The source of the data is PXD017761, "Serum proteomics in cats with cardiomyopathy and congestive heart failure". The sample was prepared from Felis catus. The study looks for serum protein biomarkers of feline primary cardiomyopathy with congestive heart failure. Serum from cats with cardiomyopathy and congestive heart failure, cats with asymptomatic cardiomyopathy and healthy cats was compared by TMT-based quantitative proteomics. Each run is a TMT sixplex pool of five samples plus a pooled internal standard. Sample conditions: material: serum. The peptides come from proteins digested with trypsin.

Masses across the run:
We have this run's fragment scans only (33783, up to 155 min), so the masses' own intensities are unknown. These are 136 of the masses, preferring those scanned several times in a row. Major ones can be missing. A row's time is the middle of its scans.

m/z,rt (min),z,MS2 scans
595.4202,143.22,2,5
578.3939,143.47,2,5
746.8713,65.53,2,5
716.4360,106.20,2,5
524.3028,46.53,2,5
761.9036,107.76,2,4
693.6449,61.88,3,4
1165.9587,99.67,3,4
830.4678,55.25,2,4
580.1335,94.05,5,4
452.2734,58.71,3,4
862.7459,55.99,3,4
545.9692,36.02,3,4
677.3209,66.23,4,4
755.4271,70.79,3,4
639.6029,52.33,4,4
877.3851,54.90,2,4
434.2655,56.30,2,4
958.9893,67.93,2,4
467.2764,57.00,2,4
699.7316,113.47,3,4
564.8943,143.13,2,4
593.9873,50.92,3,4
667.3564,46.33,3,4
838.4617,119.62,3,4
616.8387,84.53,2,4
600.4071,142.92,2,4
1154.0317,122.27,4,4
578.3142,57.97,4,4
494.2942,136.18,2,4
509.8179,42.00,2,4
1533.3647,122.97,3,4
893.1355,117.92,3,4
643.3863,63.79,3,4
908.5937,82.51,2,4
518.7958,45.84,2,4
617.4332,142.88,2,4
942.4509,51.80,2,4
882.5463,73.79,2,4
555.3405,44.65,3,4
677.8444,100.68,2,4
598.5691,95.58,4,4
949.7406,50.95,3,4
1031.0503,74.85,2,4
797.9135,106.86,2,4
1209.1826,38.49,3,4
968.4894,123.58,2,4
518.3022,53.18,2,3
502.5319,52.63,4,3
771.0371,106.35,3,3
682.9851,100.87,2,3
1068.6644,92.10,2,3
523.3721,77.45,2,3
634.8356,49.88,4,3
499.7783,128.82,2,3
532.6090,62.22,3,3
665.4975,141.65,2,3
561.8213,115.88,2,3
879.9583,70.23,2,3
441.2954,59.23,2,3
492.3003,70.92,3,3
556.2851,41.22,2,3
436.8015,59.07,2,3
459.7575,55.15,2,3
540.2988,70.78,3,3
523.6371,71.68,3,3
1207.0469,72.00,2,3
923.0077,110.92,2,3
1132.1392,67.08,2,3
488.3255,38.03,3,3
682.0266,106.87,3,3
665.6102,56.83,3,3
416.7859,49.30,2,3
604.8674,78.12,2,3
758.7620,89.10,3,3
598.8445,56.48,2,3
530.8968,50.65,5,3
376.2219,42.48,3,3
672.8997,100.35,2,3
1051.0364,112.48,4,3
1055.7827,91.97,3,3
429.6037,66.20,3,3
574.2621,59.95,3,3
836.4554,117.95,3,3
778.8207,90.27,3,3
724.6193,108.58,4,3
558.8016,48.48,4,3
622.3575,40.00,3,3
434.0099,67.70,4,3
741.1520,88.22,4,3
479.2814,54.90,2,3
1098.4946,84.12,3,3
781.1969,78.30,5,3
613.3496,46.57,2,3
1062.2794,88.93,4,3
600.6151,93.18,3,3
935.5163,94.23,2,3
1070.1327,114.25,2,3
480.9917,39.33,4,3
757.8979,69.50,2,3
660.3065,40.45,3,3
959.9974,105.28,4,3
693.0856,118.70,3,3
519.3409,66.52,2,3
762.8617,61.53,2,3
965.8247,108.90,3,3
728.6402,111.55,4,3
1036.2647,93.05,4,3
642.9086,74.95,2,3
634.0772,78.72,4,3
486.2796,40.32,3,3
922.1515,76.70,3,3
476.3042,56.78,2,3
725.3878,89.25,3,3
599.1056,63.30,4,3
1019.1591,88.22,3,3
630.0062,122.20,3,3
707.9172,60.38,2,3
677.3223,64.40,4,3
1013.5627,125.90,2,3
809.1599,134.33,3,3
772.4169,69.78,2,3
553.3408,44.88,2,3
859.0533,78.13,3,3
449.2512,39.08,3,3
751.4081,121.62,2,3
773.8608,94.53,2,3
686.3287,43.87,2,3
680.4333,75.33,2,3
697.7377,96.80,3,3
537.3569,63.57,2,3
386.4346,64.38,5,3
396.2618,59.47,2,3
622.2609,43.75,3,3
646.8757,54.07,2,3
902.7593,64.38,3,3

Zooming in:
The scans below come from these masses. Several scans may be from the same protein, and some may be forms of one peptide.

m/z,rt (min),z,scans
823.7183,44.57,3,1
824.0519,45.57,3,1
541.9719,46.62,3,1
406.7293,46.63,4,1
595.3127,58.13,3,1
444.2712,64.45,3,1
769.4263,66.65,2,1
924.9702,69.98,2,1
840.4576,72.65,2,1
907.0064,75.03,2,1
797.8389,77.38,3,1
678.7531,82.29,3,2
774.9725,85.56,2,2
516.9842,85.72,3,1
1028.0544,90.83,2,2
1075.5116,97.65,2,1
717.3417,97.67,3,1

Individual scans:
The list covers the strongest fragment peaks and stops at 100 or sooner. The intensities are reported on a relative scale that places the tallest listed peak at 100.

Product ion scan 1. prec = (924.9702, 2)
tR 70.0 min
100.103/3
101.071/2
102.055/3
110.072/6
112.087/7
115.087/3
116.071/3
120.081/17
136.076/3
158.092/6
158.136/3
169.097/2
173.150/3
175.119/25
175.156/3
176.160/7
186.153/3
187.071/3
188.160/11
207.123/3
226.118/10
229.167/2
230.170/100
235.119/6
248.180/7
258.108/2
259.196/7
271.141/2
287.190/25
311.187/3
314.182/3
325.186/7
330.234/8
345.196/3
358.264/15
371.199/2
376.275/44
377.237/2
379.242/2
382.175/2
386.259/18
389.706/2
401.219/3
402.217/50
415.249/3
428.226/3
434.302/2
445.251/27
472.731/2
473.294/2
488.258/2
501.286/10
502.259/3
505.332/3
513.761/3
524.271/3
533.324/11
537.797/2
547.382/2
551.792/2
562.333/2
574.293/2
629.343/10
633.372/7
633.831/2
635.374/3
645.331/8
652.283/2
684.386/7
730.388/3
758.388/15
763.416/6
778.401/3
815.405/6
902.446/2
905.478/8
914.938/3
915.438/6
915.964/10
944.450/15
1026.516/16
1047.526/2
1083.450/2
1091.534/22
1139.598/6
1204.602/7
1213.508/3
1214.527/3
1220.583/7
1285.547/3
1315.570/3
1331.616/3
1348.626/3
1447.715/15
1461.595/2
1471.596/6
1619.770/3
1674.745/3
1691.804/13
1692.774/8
Proposed sequence: [TMT6plex]-GDVQEGEFIAEGGGVR (99%)
Fragment assignments: 230.170 -> whole tag, 402.217 -> b(2)+, 445.251 -> y(5)+, 287.190 -> b(1)+, 175.119 -> y(1)+, 120.081 -> immonium F, 758.388 -> b(5)+, 944.450 -> b(7)+, 1447.715 -> y(14)+, 915.964 -> precursor-H2O++, 501.286 -> b(3)+, 629.343 -> b(4)+, 905.478 -> y(9)+, 645.331 -> y(7)+, 1220.583 -> y(12)+, 1204.602 -> b(9)+, 112.087 -> immonium R-NH3, 259.196 -> a(1)+, 158.092 -> y(1)-NH3+, 815.405 -> b(6)+, 730.388 -> a(5)+, 428.226 -> y(5)-NH3+, 102.055 -> immonium E, 1331.616 -> y(13)-NH3+, 314.182 -> y(3)-NH3+, 574.293 -> y(6)+, 101.071 -> immonium Q, 371.199 -> y(4)-NH3+, 473.294 -> a(3)+, 258.108 -> internal-AEG, 271.141 -> internal-GGGV

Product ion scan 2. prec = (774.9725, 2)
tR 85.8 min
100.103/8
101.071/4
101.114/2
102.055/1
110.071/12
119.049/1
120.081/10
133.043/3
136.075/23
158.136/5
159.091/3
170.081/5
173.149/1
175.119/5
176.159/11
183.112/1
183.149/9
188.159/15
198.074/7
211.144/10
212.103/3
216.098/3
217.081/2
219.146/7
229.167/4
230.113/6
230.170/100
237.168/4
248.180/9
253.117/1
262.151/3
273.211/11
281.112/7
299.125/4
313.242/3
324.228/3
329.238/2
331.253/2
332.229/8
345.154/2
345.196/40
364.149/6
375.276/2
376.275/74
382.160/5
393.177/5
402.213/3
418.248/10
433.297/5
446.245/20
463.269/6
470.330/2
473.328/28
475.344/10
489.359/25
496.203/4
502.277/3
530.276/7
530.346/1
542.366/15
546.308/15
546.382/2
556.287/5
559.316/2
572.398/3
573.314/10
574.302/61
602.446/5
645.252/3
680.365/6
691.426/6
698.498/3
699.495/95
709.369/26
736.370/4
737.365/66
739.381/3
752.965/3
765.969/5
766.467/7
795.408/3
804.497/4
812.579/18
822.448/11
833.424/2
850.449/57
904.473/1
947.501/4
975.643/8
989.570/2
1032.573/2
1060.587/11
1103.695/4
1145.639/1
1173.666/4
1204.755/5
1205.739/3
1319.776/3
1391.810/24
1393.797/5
Proposed sequence: [TMT6plex]-DTQYLPLLK[TMT6plex] (99%)
Fragment assignments: 230.170 -> whole tag, 699.495 -> y(4)+, 376.275 -> y(1)+, 737.365 -> b(4)+, 574.302 -> b(3)+, 850.449 -> b(5)+, 345.196 -> b(1)+, 709.369 -> a(4)+, 489.359 -> y(2)+, 136.075 -> immonium Y, 446.245 -> b(2)+, 812.579 -> y(5)+, 546.308 -> a(3)+, 1060.587 -> b(7)+, 211.144 -> internal-LP, 418.248 -> a(2)+, 183.149 -> internal-LP-CO, 975.643 -> y(6)+, 766.467 -> precursor-H2O++ iso1, 230.113 -> internal-TQ, 393.177 -> internal-TQY, 556.287 -> b(3)-H2O+, 765.969 -> precursor-H2O++, 602.446 -> y(3)+, 1204.755 -> y(8)+, 101.071 -> immonium Q, 1173.666 -> b(8)+, 947.501 -> b(6)+, 1103.695 -> y(7)+, 212.103 -> internal-TQ-H2O, 324.228 -> internal-LPL, 833.424 -> b(5)-NH3+

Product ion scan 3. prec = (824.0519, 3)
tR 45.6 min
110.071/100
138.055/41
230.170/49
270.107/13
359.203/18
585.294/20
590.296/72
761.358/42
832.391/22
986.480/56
Proposed sequence: [TMT6plex]-SGTDGNAPGDSASHGTGSVPESPR isolated at M+1 (90%)
Fragment assignments: 110.071 -> immonium H, 590.296 -> b(4)+, 986.480 -> b(9)+, 230.170 -> whole tag, 761.358 -> b(6)+, 832.391 -> b(7)+, 585.294 -> y(5)+, 359.203 -> y(3)+, 270.107 -> internal-PGD

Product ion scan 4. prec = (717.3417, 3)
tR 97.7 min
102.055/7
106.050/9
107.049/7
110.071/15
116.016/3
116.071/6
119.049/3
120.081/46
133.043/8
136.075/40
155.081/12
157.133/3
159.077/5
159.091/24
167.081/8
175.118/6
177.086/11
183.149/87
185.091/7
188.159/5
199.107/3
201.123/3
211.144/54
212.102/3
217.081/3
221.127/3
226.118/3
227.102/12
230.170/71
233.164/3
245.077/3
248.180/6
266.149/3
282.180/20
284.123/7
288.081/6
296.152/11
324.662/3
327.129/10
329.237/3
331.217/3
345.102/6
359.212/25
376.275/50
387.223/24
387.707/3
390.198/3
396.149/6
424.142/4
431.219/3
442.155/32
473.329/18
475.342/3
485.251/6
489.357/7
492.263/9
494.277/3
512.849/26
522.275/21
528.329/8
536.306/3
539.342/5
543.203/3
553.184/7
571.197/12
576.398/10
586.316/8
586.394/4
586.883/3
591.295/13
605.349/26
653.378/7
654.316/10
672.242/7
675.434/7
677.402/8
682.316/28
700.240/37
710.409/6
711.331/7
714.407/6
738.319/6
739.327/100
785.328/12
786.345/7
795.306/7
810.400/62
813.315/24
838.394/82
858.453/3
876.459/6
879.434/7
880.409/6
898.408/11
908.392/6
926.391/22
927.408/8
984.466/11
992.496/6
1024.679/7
Proposed sequence: [TMT6plex]-EYC[Carbamidomethyl]GVPGN[Deamidated]GDEELLPIAS (65%)
Fragment assignments: 739.327 -> b(4)+, 838.394 -> b(5)+, 230.170 -> whole tag, 810.400 -> a(5)+, 136.075 -> immonium Y, 442.155 -> internal-PGN[Deamidated]GD, 359.212 -> b(1)+, 387.223 -> y(4)+, 522.275 -> b(2)+, 282.180 -> internal-PIA, 571.197 -> internal-PGN[Deamidated]GDE, 177.086 -> y(2)+, 654.316 -> a(3)+, 327.129 -> internal-PGN[Deamidated]G, 106.050 -> y(1)+, 133.043 -> immonium C(cam), 711.331 -> a(4)+, 102.055 -> immonium E, 288.081 -> internal-N[Deamidated]GD, 345.102 -> internal-GN[Deamidated]GD, 159.077 -> y(2)-H2O+, 331.217 -> a(1)+, 494.277 -> a(2)+

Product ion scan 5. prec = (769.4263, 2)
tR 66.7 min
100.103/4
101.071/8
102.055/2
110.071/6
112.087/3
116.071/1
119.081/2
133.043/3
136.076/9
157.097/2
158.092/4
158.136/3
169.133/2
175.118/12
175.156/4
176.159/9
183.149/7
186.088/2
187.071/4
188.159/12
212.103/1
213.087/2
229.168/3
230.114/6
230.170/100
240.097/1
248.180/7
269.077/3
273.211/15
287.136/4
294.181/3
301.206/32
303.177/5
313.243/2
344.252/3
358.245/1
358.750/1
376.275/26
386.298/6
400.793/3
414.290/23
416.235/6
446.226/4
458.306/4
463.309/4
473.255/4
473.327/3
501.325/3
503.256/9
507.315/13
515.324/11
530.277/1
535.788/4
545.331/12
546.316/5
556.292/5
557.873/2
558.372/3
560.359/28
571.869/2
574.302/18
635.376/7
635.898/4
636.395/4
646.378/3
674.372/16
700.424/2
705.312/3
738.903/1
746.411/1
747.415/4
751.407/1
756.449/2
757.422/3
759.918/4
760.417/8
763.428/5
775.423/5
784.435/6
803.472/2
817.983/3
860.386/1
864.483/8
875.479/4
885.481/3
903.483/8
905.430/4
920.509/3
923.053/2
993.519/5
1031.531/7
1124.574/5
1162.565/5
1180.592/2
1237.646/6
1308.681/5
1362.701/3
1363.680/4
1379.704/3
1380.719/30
Proposed sequence: [TMT6plex]-ALMETQQMK[TMT6plex] (99%)
Fragment assignments: 230.170 -> whole tag, 301.206 -> b(1)+, 376.275 -> y(1)+, 414.290 -> b(2)+, 674.372 -> b(4)+, 273.211 -> a(1)+, 507.315 -> y(2)+, 545.331 -> b(3)+, 101.071 -> immonium Q, 864.483 -> y(5)+, 760.417 -> precursor-H2O++, 903.483 -> b(6)+, 635.376 -> y(3)+, 1031.531 -> b(7)+, 386.298 -> a(2)+, 1237.646 -> y(8)+, 993.519 -> y(6)+, 775.423 -> b(5)+, 763.428 -> y(4)+, 1124.574 -> y(7)+, 1162.565 -> b(8)+, 875.479 -> a(6)+, 646.378 -> a(4)+, 885.481 -> b(6)-H2O+, 757.422 -> b(5)-H2O+, 102.055 -> immonium E, 746.411 -> y(4)-NH3+

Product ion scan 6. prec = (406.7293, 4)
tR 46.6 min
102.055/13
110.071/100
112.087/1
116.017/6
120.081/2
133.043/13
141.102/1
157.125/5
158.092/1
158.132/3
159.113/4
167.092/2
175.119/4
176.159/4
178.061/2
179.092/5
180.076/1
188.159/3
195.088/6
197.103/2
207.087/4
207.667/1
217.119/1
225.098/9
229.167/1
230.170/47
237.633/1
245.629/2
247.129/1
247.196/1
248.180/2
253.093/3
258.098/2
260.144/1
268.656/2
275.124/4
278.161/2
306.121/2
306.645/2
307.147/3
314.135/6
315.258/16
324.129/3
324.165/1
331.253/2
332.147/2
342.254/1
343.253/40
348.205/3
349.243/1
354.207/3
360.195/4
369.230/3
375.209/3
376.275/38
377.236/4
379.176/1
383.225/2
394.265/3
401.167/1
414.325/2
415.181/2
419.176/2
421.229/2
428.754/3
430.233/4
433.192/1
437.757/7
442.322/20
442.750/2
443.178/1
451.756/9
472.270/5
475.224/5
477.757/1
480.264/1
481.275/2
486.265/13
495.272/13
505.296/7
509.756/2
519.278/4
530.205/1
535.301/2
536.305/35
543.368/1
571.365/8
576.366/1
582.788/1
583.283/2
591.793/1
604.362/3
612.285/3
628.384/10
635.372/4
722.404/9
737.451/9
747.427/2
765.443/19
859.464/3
Proposed sequence: [TMT6plex]-IVEGHHSVC[Carbamidomethyl]K[TMT6plex] (99%)
Fragment assignments: 110.071 -> immonium H, 230.170 -> whole tag, 343.253 -> b(1)+, 376.275 -> y(1)+, 536.305 -> y(2)+, 442.322 -> b(2)+, 765.443 -> b(5)+, 315.258 -> a(1)+, 495.272 -> b(7)++, 133.043 -> immonium C(cam), 486.265 -> b(7)-H2O++, 102.055 -> immonium E, 628.384 -> b(4)+, 225.098 -> internal-HS, 451.756 -> b(6)++, 722.404 -> y(4)+, 737.451 -> a(5)+, 571.365 -> b(3)+, 195.088 -> internal-GH, 430.233 -> y(5)++, 635.372 -> y(3)+, 207.087 -> internal-HS-H2O, 275.124 -> internal-HH, 519.278 -> y(2)-NH3+, 859.464 -> y(5)+, 324.129 -> internal-EGH, 167.092 -> internal-GH-CO, 268.656 -> y(2)++, 332.147 -> internal-GHH, 442.750 -> b(6)-H2O++, 306.121 -> internal-EGH-H2O, 421.229 -> y(5)-H2O++, 197.103 -> internal-HS-CO, 383.225 -> b(5)++, 419.176 -> internal-GHHS, 747.427 -> b(5)-H2O+, 414.325 -> a(2)+, 583.283 -> y(8)-NH3++, 591.793 -> y(8)++, 260.144 -> y(2)-NH3++, 582.788 -> y(8)-H2O++, 543.368 -> a(3)+, 247.129 -> internal-HH-CO, 324.165 -> internal-HSV

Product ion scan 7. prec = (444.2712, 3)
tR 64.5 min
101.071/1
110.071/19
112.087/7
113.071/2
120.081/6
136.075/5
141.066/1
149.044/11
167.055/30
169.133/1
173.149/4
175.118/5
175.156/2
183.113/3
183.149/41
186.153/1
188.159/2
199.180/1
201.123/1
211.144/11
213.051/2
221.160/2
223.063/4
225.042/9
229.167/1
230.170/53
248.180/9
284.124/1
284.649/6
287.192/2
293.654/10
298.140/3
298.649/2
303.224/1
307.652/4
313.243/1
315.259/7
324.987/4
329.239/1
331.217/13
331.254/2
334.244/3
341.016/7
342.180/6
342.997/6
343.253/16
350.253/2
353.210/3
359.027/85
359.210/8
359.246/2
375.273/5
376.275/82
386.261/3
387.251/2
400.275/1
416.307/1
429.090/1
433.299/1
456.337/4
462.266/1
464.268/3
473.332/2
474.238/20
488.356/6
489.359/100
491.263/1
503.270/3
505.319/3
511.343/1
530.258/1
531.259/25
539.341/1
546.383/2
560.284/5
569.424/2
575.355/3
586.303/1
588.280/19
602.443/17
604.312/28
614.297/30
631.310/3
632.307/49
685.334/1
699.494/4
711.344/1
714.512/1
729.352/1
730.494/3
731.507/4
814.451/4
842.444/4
Proposed sequence: [TMT6plex]-DGETPLIK[TMT6plex] (95%)
Fragment assignments: 489.359 -> y(2)+, 376.275 -> y(1)+, 230.170 -> whole tag, 632.307 -> b(4)+, 614.297 -> b(4)-H2O+, 604.312 -> a(4)+, 531.259 -> b(3)+, 602.443 -> y(3)+, 699.494 -> y(4)+, 842.444 -> b(6)+, 814.451 -> a(6)+, 503.270 -> a(3)+, 350.253 -> y(4)++, 359.246 -> y(1)-NH3+, 711.344 -> b(5)-H2O+

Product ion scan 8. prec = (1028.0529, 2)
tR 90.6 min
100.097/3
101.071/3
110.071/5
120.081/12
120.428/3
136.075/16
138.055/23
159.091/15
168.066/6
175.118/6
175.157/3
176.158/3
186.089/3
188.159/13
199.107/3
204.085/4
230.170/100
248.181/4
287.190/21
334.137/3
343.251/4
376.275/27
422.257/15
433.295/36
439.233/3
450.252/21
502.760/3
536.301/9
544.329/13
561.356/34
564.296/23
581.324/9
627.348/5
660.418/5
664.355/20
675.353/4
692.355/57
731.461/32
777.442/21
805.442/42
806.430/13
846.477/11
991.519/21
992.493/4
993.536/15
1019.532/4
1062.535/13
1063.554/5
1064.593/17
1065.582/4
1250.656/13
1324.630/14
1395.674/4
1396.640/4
Proposed sequence: [TMT6plex]-GYNQLWAFDAVQGK[TMT6plex] (99%)
Fragment assignments: 230.170 -> whole tag, 692.355 -> b(4)+, 805.442 -> b(5)+, 433.295 -> y(2)+, 561.356 -> y(3)+, 731.461 -> y(5)+, 376.275 -> y(1)+, 564.296 -> b(3)+, 777.442 -> a(5)+, 450.252 -> b(2)+, 287.190 -> b(1)+, 991.519 -> b(6)+, 664.355 -> a(4)+, 1064.593 -> y(8)+, 136.075 -> immonium Y, 159.091 -> immonium W, 422.257 -> a(2)+, 1324.630 -> b(9)+, 1250.656 -> y(9)+, 544.329 -> y(3)-NH3+, 120.081 -> immonium F, 846.477 -> y(6)+, 536.301 -> a(3)+, 660.418 -> y(4)+, 1395.674 -> b(10)+, 1019.532 -> precursor-NH3++, 186.089 -> internal-QG, 101.071 -> immonium Q, 334.137 -> internal-AFD

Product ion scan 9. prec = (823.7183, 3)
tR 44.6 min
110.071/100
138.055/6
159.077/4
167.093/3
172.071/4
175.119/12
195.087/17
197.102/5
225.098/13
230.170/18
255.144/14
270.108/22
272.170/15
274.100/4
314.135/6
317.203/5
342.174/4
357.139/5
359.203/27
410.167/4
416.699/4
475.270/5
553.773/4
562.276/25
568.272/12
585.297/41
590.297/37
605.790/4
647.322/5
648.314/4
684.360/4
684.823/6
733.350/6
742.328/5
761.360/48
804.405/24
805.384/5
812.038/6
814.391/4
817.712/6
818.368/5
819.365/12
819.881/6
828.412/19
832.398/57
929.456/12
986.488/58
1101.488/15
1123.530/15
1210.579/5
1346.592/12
Proposed sequence: [TMT6plex]-SGTDGNAPGDSASHGTGSVPESPR (99%)
Fragment assignments: 110.071 -> immonium H, 986.488 -> b(9)+, 832.398 -> b(7)+, 761.360 -> b(6)+, 585.297 -> y(5)+, 590.297 -> b(4)+, 359.203 -> y(3)+, 562.276 -> y(11)++, 804.405 -> a(7)+, 270.108 -> internal-PGD, 828.412 -> y(8)+, 230.170 -> whole tag, 195.087 -> internal-HG, 272.170 -> y(2)+, 1123.530 -> y(11)+, 1101.488 -> b(10)+, 255.144 -> y(2)-NH3+, 225.098 -> internal-SH, 568.272 -> y(5)-NH3+, 929.456 -> b(8)+, 819.365 -> y(17)++, 1346.592 -> b(13)+, 175.119 -> y(1)+, 684.823 -> y(14)++, 314.135 -> internal-PES, 733.350 -> y(15)-H2O++, 817.712 -> precursor-H2O+++, 1210.579 -> y(12)+, 197.102 -> internal-SH-CO, 647.322 -> b(5)+, 317.203 -> b(1)+, 742.328 -> b(14)++, 475.270 -> b(3)+, 357.139 -> internal-PGDS, 605.790 -> y(12)++, 342.174 -> y(3)-NH3+, 684.360 -> y(6)+, 814.391 -> b(7)-H2O+, 553.773 -> y(11)-NH3++, 159.077 -> internal-GT, 172.071 -> internal-GN, 167.093 -> internal-HG-CO

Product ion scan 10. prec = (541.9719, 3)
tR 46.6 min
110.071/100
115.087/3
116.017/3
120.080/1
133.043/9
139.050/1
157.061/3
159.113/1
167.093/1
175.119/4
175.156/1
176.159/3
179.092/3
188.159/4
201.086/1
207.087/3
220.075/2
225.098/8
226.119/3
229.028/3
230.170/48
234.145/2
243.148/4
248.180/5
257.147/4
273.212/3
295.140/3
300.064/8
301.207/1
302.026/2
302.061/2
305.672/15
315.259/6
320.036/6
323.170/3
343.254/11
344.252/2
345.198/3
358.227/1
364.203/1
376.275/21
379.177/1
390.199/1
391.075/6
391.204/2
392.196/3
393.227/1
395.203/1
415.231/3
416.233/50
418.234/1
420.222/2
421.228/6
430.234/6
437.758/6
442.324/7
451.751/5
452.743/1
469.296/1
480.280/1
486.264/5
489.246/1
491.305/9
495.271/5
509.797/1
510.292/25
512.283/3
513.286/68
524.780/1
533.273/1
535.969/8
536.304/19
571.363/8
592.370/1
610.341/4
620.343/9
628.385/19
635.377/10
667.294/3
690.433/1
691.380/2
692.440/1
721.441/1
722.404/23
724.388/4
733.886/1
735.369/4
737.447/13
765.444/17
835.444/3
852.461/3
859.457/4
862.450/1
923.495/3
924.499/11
Same neutral mass as scan 6, at another charge and at about the same time. Shared peaks include that scan's b(6)++, b(7)++, y(1)+, y(2)+, y(3)+, y(4)+, y(5)+ and y(5)++.
Proposed sequence: [TMT6plex]-IVEGHHSVC[Carbamidomethyl]K[TMT6plex] (99%)
Fragment assignments: 110.071 -> immonium H, 230.170 -> whole tag, 722.404 -> y(4)+, 376.275 -> y(1)+, 628.385 -> b(4)+, 536.304 -> y(2)+, 765.444 -> b(5)+, 737.447 -> a(5)+, 343.254 -> b(1)+, 635.377 -> y(3)+, 133.043 -> immonium C(cam), 571.363 -> b(3)+, 535.969 -> precursor-H2O+++, 442.324 -> b(2)+, 421.228 -> y(5)-H2O++, 430.234 -> y(5)++, 315.259 -> a(1)+, 486.264 -> b(7)-H2O++, 451.751 -> b(6)++, 495.271 -> b(7)++, 859.457 -> y(5)+

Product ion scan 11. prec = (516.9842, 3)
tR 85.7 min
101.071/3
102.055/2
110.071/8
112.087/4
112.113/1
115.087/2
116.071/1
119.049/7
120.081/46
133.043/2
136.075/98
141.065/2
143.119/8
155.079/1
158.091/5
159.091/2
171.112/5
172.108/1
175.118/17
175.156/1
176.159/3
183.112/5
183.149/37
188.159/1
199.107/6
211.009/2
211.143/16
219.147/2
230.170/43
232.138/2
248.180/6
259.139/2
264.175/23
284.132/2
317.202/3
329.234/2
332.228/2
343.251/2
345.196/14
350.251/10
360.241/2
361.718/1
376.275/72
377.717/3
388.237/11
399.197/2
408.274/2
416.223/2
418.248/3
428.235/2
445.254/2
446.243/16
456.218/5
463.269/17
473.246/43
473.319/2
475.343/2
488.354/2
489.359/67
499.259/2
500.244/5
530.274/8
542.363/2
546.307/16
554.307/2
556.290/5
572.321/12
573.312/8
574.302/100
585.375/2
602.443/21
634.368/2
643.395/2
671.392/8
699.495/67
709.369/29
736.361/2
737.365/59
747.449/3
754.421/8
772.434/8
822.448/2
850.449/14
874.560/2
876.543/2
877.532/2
Same neutral mass as scan 2, at another charge and at about the same time. Shared peaks include scan 2's b(2)+, b(3)+, b(4)+, b(5)+, y(1)+, y(2)+, y(3)+ and y(4)+.
Proposed sequence: [TMT6plex]-DTQYLPLLK[TMT6plex] (99%)
Fragment assignments: 574.302 -> b(3)+, 136.075 -> immonium Y, 376.275 -> y(1)+, 699.495 -> y(4)+, 489.359 -> y(2)+, 737.365 -> b(4)+, 230.170 -> whole tag, 183.149 -> internal-LP-CO, 709.369 -> a(4)+, 602.443 -> y(3)+, 211.143 -> internal-LP, 446.243 -> b(2)+, 546.307 -> a(3)+, 850.449 -> b(5)+, 345.196 -> b(1)+, 350.251 -> y(4)++, 556.290 -> b(3)-H2O+, 101.071 -> immonium Q, 418.248 -> a(2)+, 317.202 -> a(1)+, 822.448 -> a(5)+, 428.235 -> b(2)-H2O+

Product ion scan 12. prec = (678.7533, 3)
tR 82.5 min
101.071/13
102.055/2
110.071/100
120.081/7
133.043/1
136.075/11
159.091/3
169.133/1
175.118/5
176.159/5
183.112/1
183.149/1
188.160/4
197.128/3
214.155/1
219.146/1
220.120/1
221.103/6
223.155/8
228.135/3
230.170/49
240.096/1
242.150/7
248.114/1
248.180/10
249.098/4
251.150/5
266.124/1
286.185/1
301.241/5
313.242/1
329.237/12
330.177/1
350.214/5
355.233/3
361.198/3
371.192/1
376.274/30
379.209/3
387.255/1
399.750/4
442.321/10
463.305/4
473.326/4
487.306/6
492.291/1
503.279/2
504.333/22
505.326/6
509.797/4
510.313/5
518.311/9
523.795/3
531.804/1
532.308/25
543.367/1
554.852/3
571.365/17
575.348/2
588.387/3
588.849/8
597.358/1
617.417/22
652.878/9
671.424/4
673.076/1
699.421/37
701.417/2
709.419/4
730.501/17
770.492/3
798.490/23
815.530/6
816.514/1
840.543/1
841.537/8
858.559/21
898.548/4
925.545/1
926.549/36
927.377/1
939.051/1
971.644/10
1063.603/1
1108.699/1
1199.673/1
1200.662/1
Proposed sequence: [TMT6plex]-VLEQVQHIQLLQK[TMT6plex] (99%)
Fragment assignments: 110.071 -> immonium H, 230.170 -> whole tag, 699.421 -> b(4)+, 926.549 -> b(6)+, 376.274 -> y(1)+, 532.308 -> b(7)++, 798.490 -> b(5)+, 504.333 -> y(2)+, 617.417 -> y(3)+, 858.559 -> y(5)+, 730.501 -> y(4)+, 571.365 -> b(3)+, 101.071 -> immonium Q, 329.237 -> b(1)+, 442.321 -> b(2)+, 971.644 -> y(6)+, 652.878 -> b(9)++, 588.849 -> b(8)++, 841.537 -> y(5)-NH3+, 223.155 -> internal-HI-CO, 242.150 -> internal-IQ, 487.306 -> y(2)-NH3+, 301.241 -> a(1)+, 251.150 -> internal-HI, 898.548 -> a(6)+, 671.424 -> a(4)+, 709.419 -> b(10)++, 554.852 -> y(7)++, 523.795 -> b(7)-NH3++, 379.209 -> internal-QHI, 770.492 -> a(5)+, 355.233 -> internal-IQL, 228.135 -> internal-QV, 102.055 -> immonium E, 266.124 -> internal-QH, 1108.699 -> y(7)+, 1063.603 -> b(7)+, 214.155 -> internal-IQ-CO, 673.076 -> precursor-NH3+++, 371.192 -> internal-LEQ, 492.291 -> internal-HIQL, 543.367 -> a(3)+

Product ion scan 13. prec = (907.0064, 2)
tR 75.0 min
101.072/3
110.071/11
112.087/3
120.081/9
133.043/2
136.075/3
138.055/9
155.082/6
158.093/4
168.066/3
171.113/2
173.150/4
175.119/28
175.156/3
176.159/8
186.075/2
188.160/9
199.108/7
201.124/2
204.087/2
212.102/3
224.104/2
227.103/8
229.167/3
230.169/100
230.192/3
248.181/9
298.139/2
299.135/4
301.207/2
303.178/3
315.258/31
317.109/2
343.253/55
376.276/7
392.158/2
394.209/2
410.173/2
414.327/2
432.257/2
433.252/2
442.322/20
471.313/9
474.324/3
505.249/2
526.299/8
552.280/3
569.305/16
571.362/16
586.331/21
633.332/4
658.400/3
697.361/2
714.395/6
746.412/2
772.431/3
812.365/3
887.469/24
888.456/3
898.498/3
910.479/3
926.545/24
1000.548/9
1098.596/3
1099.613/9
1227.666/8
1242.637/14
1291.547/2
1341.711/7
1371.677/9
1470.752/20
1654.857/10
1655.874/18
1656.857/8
Proposed sequence: [TMT6plex]-LVESGGDLVQPGGSLR (99%)
Fragment assignments: 230.169 -> whole tag, 343.253 -> b(1)+, 315.258 -> a(1)+, 175.119 -> y(1)+, 887.469 -> b(7)+, 926.545 -> y(9)+, 586.331 -> y(6)+, 442.322 -> b(2)+, 1470.752 -> y(15)+, 569.305 -> y(6)-NH3+, 571.362 -> b(3)+, 1242.637 -> y(13)+, 1099.613 -> b(9)+, 1000.548 -> b(8)+, 1371.677 -> y(14)+, 1227.666 -> b(10)+, 714.395 -> y(7)+, 155.082 -> internal-PG, 158.093 -> y(1)-NH3+, 299.135 -> internal-PGGS, 101.072 -> immonium Q, 212.102 -> internal-PGG, 898.498 -> precursor-NH3++, 1098.596 -> y(11)+, 658.400 -> b(4)+, 772.431 -> b(6)+, 112.087 -> immonium R-NH3, 697.361 -> y(7)-NH3+, 432.257 -> y(4)+, 317.109 -> internal-SGGD, 414.327 -> a(2)+, 201.124 -> internal-SL

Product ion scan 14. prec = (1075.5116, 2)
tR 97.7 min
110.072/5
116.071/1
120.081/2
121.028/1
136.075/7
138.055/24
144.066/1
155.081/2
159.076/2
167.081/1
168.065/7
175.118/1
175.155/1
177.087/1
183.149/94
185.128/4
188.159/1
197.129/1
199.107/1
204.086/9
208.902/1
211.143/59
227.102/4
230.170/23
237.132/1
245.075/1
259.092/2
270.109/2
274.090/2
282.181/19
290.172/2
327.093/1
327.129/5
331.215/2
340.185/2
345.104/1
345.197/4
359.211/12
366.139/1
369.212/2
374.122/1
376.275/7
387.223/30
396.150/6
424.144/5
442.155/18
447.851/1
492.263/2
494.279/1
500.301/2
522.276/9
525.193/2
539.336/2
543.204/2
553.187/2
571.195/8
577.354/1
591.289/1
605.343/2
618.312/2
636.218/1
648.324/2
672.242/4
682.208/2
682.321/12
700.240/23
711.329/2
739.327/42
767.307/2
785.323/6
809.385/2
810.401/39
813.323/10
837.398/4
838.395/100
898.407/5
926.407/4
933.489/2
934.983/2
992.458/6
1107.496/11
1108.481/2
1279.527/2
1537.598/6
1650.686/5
Proposed sequence: [TMT6plex]-EYC[Carbamidomethyl]GVPGN[Deamidated]GDEELLPIAS (98%)
Fragment assignments: 838.395 -> b(5)+, 739.327 -> b(4)+, 810.401 -> a(5)+, 387.223 -> y(4)+, 230.170 -> whole tag, 282.181 -> internal-PIA, 442.155 -> internal-PGN[Deamidated]GD, 359.211 -> b(1)+, 1107.496 -> b(8)+, 522.276 -> b(2)+, 571.195 -> internal-PGN[Deamidated]GDE, 136.075 -> immonium Y, 992.458 -> b(7)+, 1650.686 -> b(13)+, 327.129 -> internal-PGN[Deamidated]G, 1279.527 -> b(10)+, 369.212 -> y(4)-H2O+, 500.301 -> y(5)+, 331.215 -> a(1)+, 711.329 -> a(4)+, 270.109 -> internal-PGN[Deamidated], 290.172 -> y(3)+, 159.076 -> y(2)-H2O+, 345.104 -> internal-GN[Deamidated]GD, 494.279 -> a(2)+, 177.087 -> y(2)+

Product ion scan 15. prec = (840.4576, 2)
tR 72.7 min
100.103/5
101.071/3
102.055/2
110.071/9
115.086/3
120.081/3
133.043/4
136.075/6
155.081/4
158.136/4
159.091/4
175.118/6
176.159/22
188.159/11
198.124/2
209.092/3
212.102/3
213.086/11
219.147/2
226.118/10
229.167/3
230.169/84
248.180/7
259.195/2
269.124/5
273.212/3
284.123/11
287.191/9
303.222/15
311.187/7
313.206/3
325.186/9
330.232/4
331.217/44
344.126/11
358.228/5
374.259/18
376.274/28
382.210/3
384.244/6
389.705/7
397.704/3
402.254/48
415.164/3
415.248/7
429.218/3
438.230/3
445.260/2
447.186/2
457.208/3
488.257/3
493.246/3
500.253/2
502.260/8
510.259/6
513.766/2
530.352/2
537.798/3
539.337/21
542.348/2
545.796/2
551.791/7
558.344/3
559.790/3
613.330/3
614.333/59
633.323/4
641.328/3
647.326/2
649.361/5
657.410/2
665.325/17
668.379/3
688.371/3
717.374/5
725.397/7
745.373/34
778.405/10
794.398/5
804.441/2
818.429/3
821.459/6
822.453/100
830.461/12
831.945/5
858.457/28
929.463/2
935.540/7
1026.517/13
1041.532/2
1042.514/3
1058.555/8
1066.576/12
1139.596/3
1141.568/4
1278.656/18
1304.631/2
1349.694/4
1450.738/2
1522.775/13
Proposed sequence: [TMT6plex]-TAPDMIPGEYK[TMT6plex] (99%)
Fragment assignments: 822.453 -> y(5)+, 230.169 -> whole tag, 614.333 -> b(4)+, 402.254 -> b(2)+, 331.217 -> b(1)+, 745.373 -> b(5)+, 376.274 -> y(1)+, 858.457 -> b(6)+, 539.337 -> y(2)+, 374.259 -> a(2)+, 1278.656 -> y(9)+, 303.222 -> a(1)+, 830.461 -> a(6)+, 1066.576 -> y(7)+, 213.086 -> internal-PD, 284.123 -> internal-APD, 344.126 -> internal-PDM, 935.540 -> y(6)+, 725.397 -> y(4)+, 384.244 -> b(2)-H2O+, 136.075 -> immonium Y, 831.945 -> precursor-NH3++, 717.374 -> a(5)+, 1349.694 -> y(10)+, 1141.568 -> b(9)+, 155.081 -> internal-PG, 668.379 -> y(3)+, 415.164 -> internal-APDM, 457.208 -> internal-PDMI, 804.441 -> y(5)-H2O+, 1304.631 -> b(10)+, 102.055 -> immonium E, 447.186 -> internal-PGEY

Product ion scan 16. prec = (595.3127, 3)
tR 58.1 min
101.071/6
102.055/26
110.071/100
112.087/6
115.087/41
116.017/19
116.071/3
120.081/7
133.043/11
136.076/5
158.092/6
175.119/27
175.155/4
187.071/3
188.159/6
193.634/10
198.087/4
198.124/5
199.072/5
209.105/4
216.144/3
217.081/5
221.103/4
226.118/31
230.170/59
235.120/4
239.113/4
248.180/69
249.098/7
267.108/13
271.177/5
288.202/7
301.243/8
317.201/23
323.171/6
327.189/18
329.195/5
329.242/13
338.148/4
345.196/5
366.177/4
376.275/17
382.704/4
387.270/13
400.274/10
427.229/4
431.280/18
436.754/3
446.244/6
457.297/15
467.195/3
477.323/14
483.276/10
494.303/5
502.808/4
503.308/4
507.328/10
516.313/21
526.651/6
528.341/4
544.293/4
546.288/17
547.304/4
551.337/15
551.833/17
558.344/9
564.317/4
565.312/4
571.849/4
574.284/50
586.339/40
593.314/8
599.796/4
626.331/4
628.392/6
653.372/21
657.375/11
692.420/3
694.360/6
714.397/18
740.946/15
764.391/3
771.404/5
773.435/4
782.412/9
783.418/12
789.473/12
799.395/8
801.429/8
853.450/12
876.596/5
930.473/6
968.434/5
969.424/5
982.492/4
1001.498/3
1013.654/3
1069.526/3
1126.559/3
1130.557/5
Proposed sequence: [TMT6plex]-VAGEAGSEAEHEVLR isolated at M+1 (99%)
Fragment assignments: 110.071 -> immonium H, 230.170 -> whole tag, 586.339 -> b(4)+, 175.119 -> y(1)+, 102.055 -> immonium E, 516.313 -> y(4)+, 653.372 -> y(5)+, 714.397 -> b(6)+, 327.189 -> y(5)++, 457.297 -> b(3)+, 329.242 -> b(1)+, 387.270 -> y(3)+, 853.450 -> y(7)+, 783.418 -> b(7)-H2O+, 657.375 -> b(5)+, 400.274 -> b(2)+, 782.412 -> y(6)+, 558.344 -> a(4)+, 801.429 -> b(7)+, 301.243 -> a(1)+, 288.202 -> y(2)+, 930.473 -> b(8)+, 158.092 -> y(1)-NH3+, 112.087 -> immonium R-NH3, 1130.557 -> b(10)+, 271.177 -> y(2)-NH3+, 382.704 -> y(6)-H2O++, 773.435 -> a(7)+, 427.229 -> y(7)++, 982.492 -> y(8)+, 366.177 -> internal-HEV, 338.148 -> internal-AEH, 1069.526 -> y(9)+

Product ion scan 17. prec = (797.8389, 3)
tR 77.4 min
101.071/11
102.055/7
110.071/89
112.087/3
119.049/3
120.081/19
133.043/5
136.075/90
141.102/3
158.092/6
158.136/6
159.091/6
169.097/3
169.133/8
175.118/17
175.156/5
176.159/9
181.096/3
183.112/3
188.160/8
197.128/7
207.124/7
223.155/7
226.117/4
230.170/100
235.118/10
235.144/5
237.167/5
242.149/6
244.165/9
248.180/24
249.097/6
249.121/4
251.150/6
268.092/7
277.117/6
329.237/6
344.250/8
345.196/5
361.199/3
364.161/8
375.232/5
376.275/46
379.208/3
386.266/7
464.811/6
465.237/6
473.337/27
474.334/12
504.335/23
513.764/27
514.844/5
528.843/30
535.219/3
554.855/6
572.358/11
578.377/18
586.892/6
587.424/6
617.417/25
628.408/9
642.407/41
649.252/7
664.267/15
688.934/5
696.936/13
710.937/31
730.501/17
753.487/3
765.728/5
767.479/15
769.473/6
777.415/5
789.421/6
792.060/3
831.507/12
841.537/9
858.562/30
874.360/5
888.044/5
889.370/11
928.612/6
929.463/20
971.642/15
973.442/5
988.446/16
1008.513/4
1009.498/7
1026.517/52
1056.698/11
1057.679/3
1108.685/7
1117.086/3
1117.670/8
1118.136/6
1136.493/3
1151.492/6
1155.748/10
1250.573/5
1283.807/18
Compared with scan 12, this peptide measures about 357.26 Da heavier. Recurring here: scan 12's y(1)+, y(2)+, y(3)+, y(4)+, y(5)+, y(6)+ and y(7)++. Moved by the same mass, divided by the ion's charge: that scan's b(3)+ to 928.612 (b(4)+ here), b(5)+ to 1155.748 (b(6)+ here), b(6)+ to 1283.807 (b(7)+ here), b(7)++ to 710.937 (b(8)++ here), b(8)++ to 767.479 (b(9)++ here).
Proposed sequence: [TMT6plex]-K[TMT6plex]VLEQVQHIQLLQK[TMT6plex] (99%)
Fragment assignments: 230.170 -> whole tag, 110.071 -> immonium H, 376.275 -> y(1)+, 642.407 -> b(7)++, 710.937 -> b(8)++, 858.562 -> y(5)+, 528.843 -> b(5)++, 617.417 -> y(3)+, 504.335 -> y(2)+, 1283.807 -> b(7)+, 578.377 -> b(6)++, 730.501 -> y(4)+, 767.479 -> b(9)++, 971.642 -> y(6)+, 831.507 -> b(10)++, 101.071 -> immonium Q, 1155.748 -> b(6)+, 841.537 -> y(5)-NH3+, 102.055 -> immonium E, 928.612 -> b(4)+, 554.855 -> y(7)++, 587.424 -> b(1)+, 464.811 -> b(4)++, 888.044 -> b(11)++, 379.208 -> internal-QHI

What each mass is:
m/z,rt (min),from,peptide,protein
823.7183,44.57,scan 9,[TMT6plex]-SGTDGNAPGDSASHGTGSVPESPR,FGA
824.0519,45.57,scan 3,[TMT6plex]-SGTDGNAPGDSASHGTGSVPESPR isolated at M+1,FGA
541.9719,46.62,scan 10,[TMT6plex]-IVEGHHSVC[Carbamidomethyl]K[TMT6plex],FGA
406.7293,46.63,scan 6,[TMT6plex]-IVEGHHSVC[Carbamidomethyl]K[TMT6plex],FGA
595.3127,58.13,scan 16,[TMT6plex]-VAGEAGSEAEHEVLR isolated at M+1,FGA
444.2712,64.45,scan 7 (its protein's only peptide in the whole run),[TMT6plex]-DGETPLIK[TMT6plex],KIDINS220 (rests on one peptide)
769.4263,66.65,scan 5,[TMT6plex]-ALMETQQMK[TMT6plex],FGA
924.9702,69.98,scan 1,[TMT6plex]-GDVQEGEFIAEGGGVR,FGA
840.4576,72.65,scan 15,[TMT6plex]-TAPDMIPGEYK[TMT6plex],FGA
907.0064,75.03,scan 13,[TMT6plex]-LVESGGDLVQPGGSLR,IgH variable region (A0A291NH14)
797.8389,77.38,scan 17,[TMT6plex]-K[TMT6plex]VLEQVQHIQLLQK[TMT6plex],FGA
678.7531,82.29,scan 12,[TMT6plex]-VLEQVQHIQLLQK[TMT6plex],FGA
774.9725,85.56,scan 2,[TMT6plex]-DTQYLPLLK[TMT6plex],FGA
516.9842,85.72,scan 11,[TMT6plex]-DTQYLPLLK[TMT6plex],FGA
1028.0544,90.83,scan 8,[TMT6plex]-GYNQLWAFDAVQGK[TMT6plex],AMBP
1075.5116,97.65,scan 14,[TMT6plex]-EYC[Carbamidomethyl]GVPGN[Deamidated]GDEELLPIAS,AMBP
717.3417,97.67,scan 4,[TMT6plex]-EYC[Carbamidomethyl]GVPGN[Deamidated]GDEELLPIAS (uncertain),"AMBP, if the peptide is right"

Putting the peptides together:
- Scans 1, 2, 3, 5, 6, 9, 10, 11, 12, 15, 16 and 17: 9 peptides of Fibrinogen alpha chain (FGA, A0ABI7Z0H7). These scans cover residues 20-35, 39-48, 144-157, 217-225, 228-238, 250-258, 264-287 and 631-645 of its 901 residues.
- Scans 8 and 14: 2 peptides of Protein AMBP (AMBP, E1CJT2). These scans cover residues 298-311 and 335-352 of its 352 residues. Scan 4 may belong here too.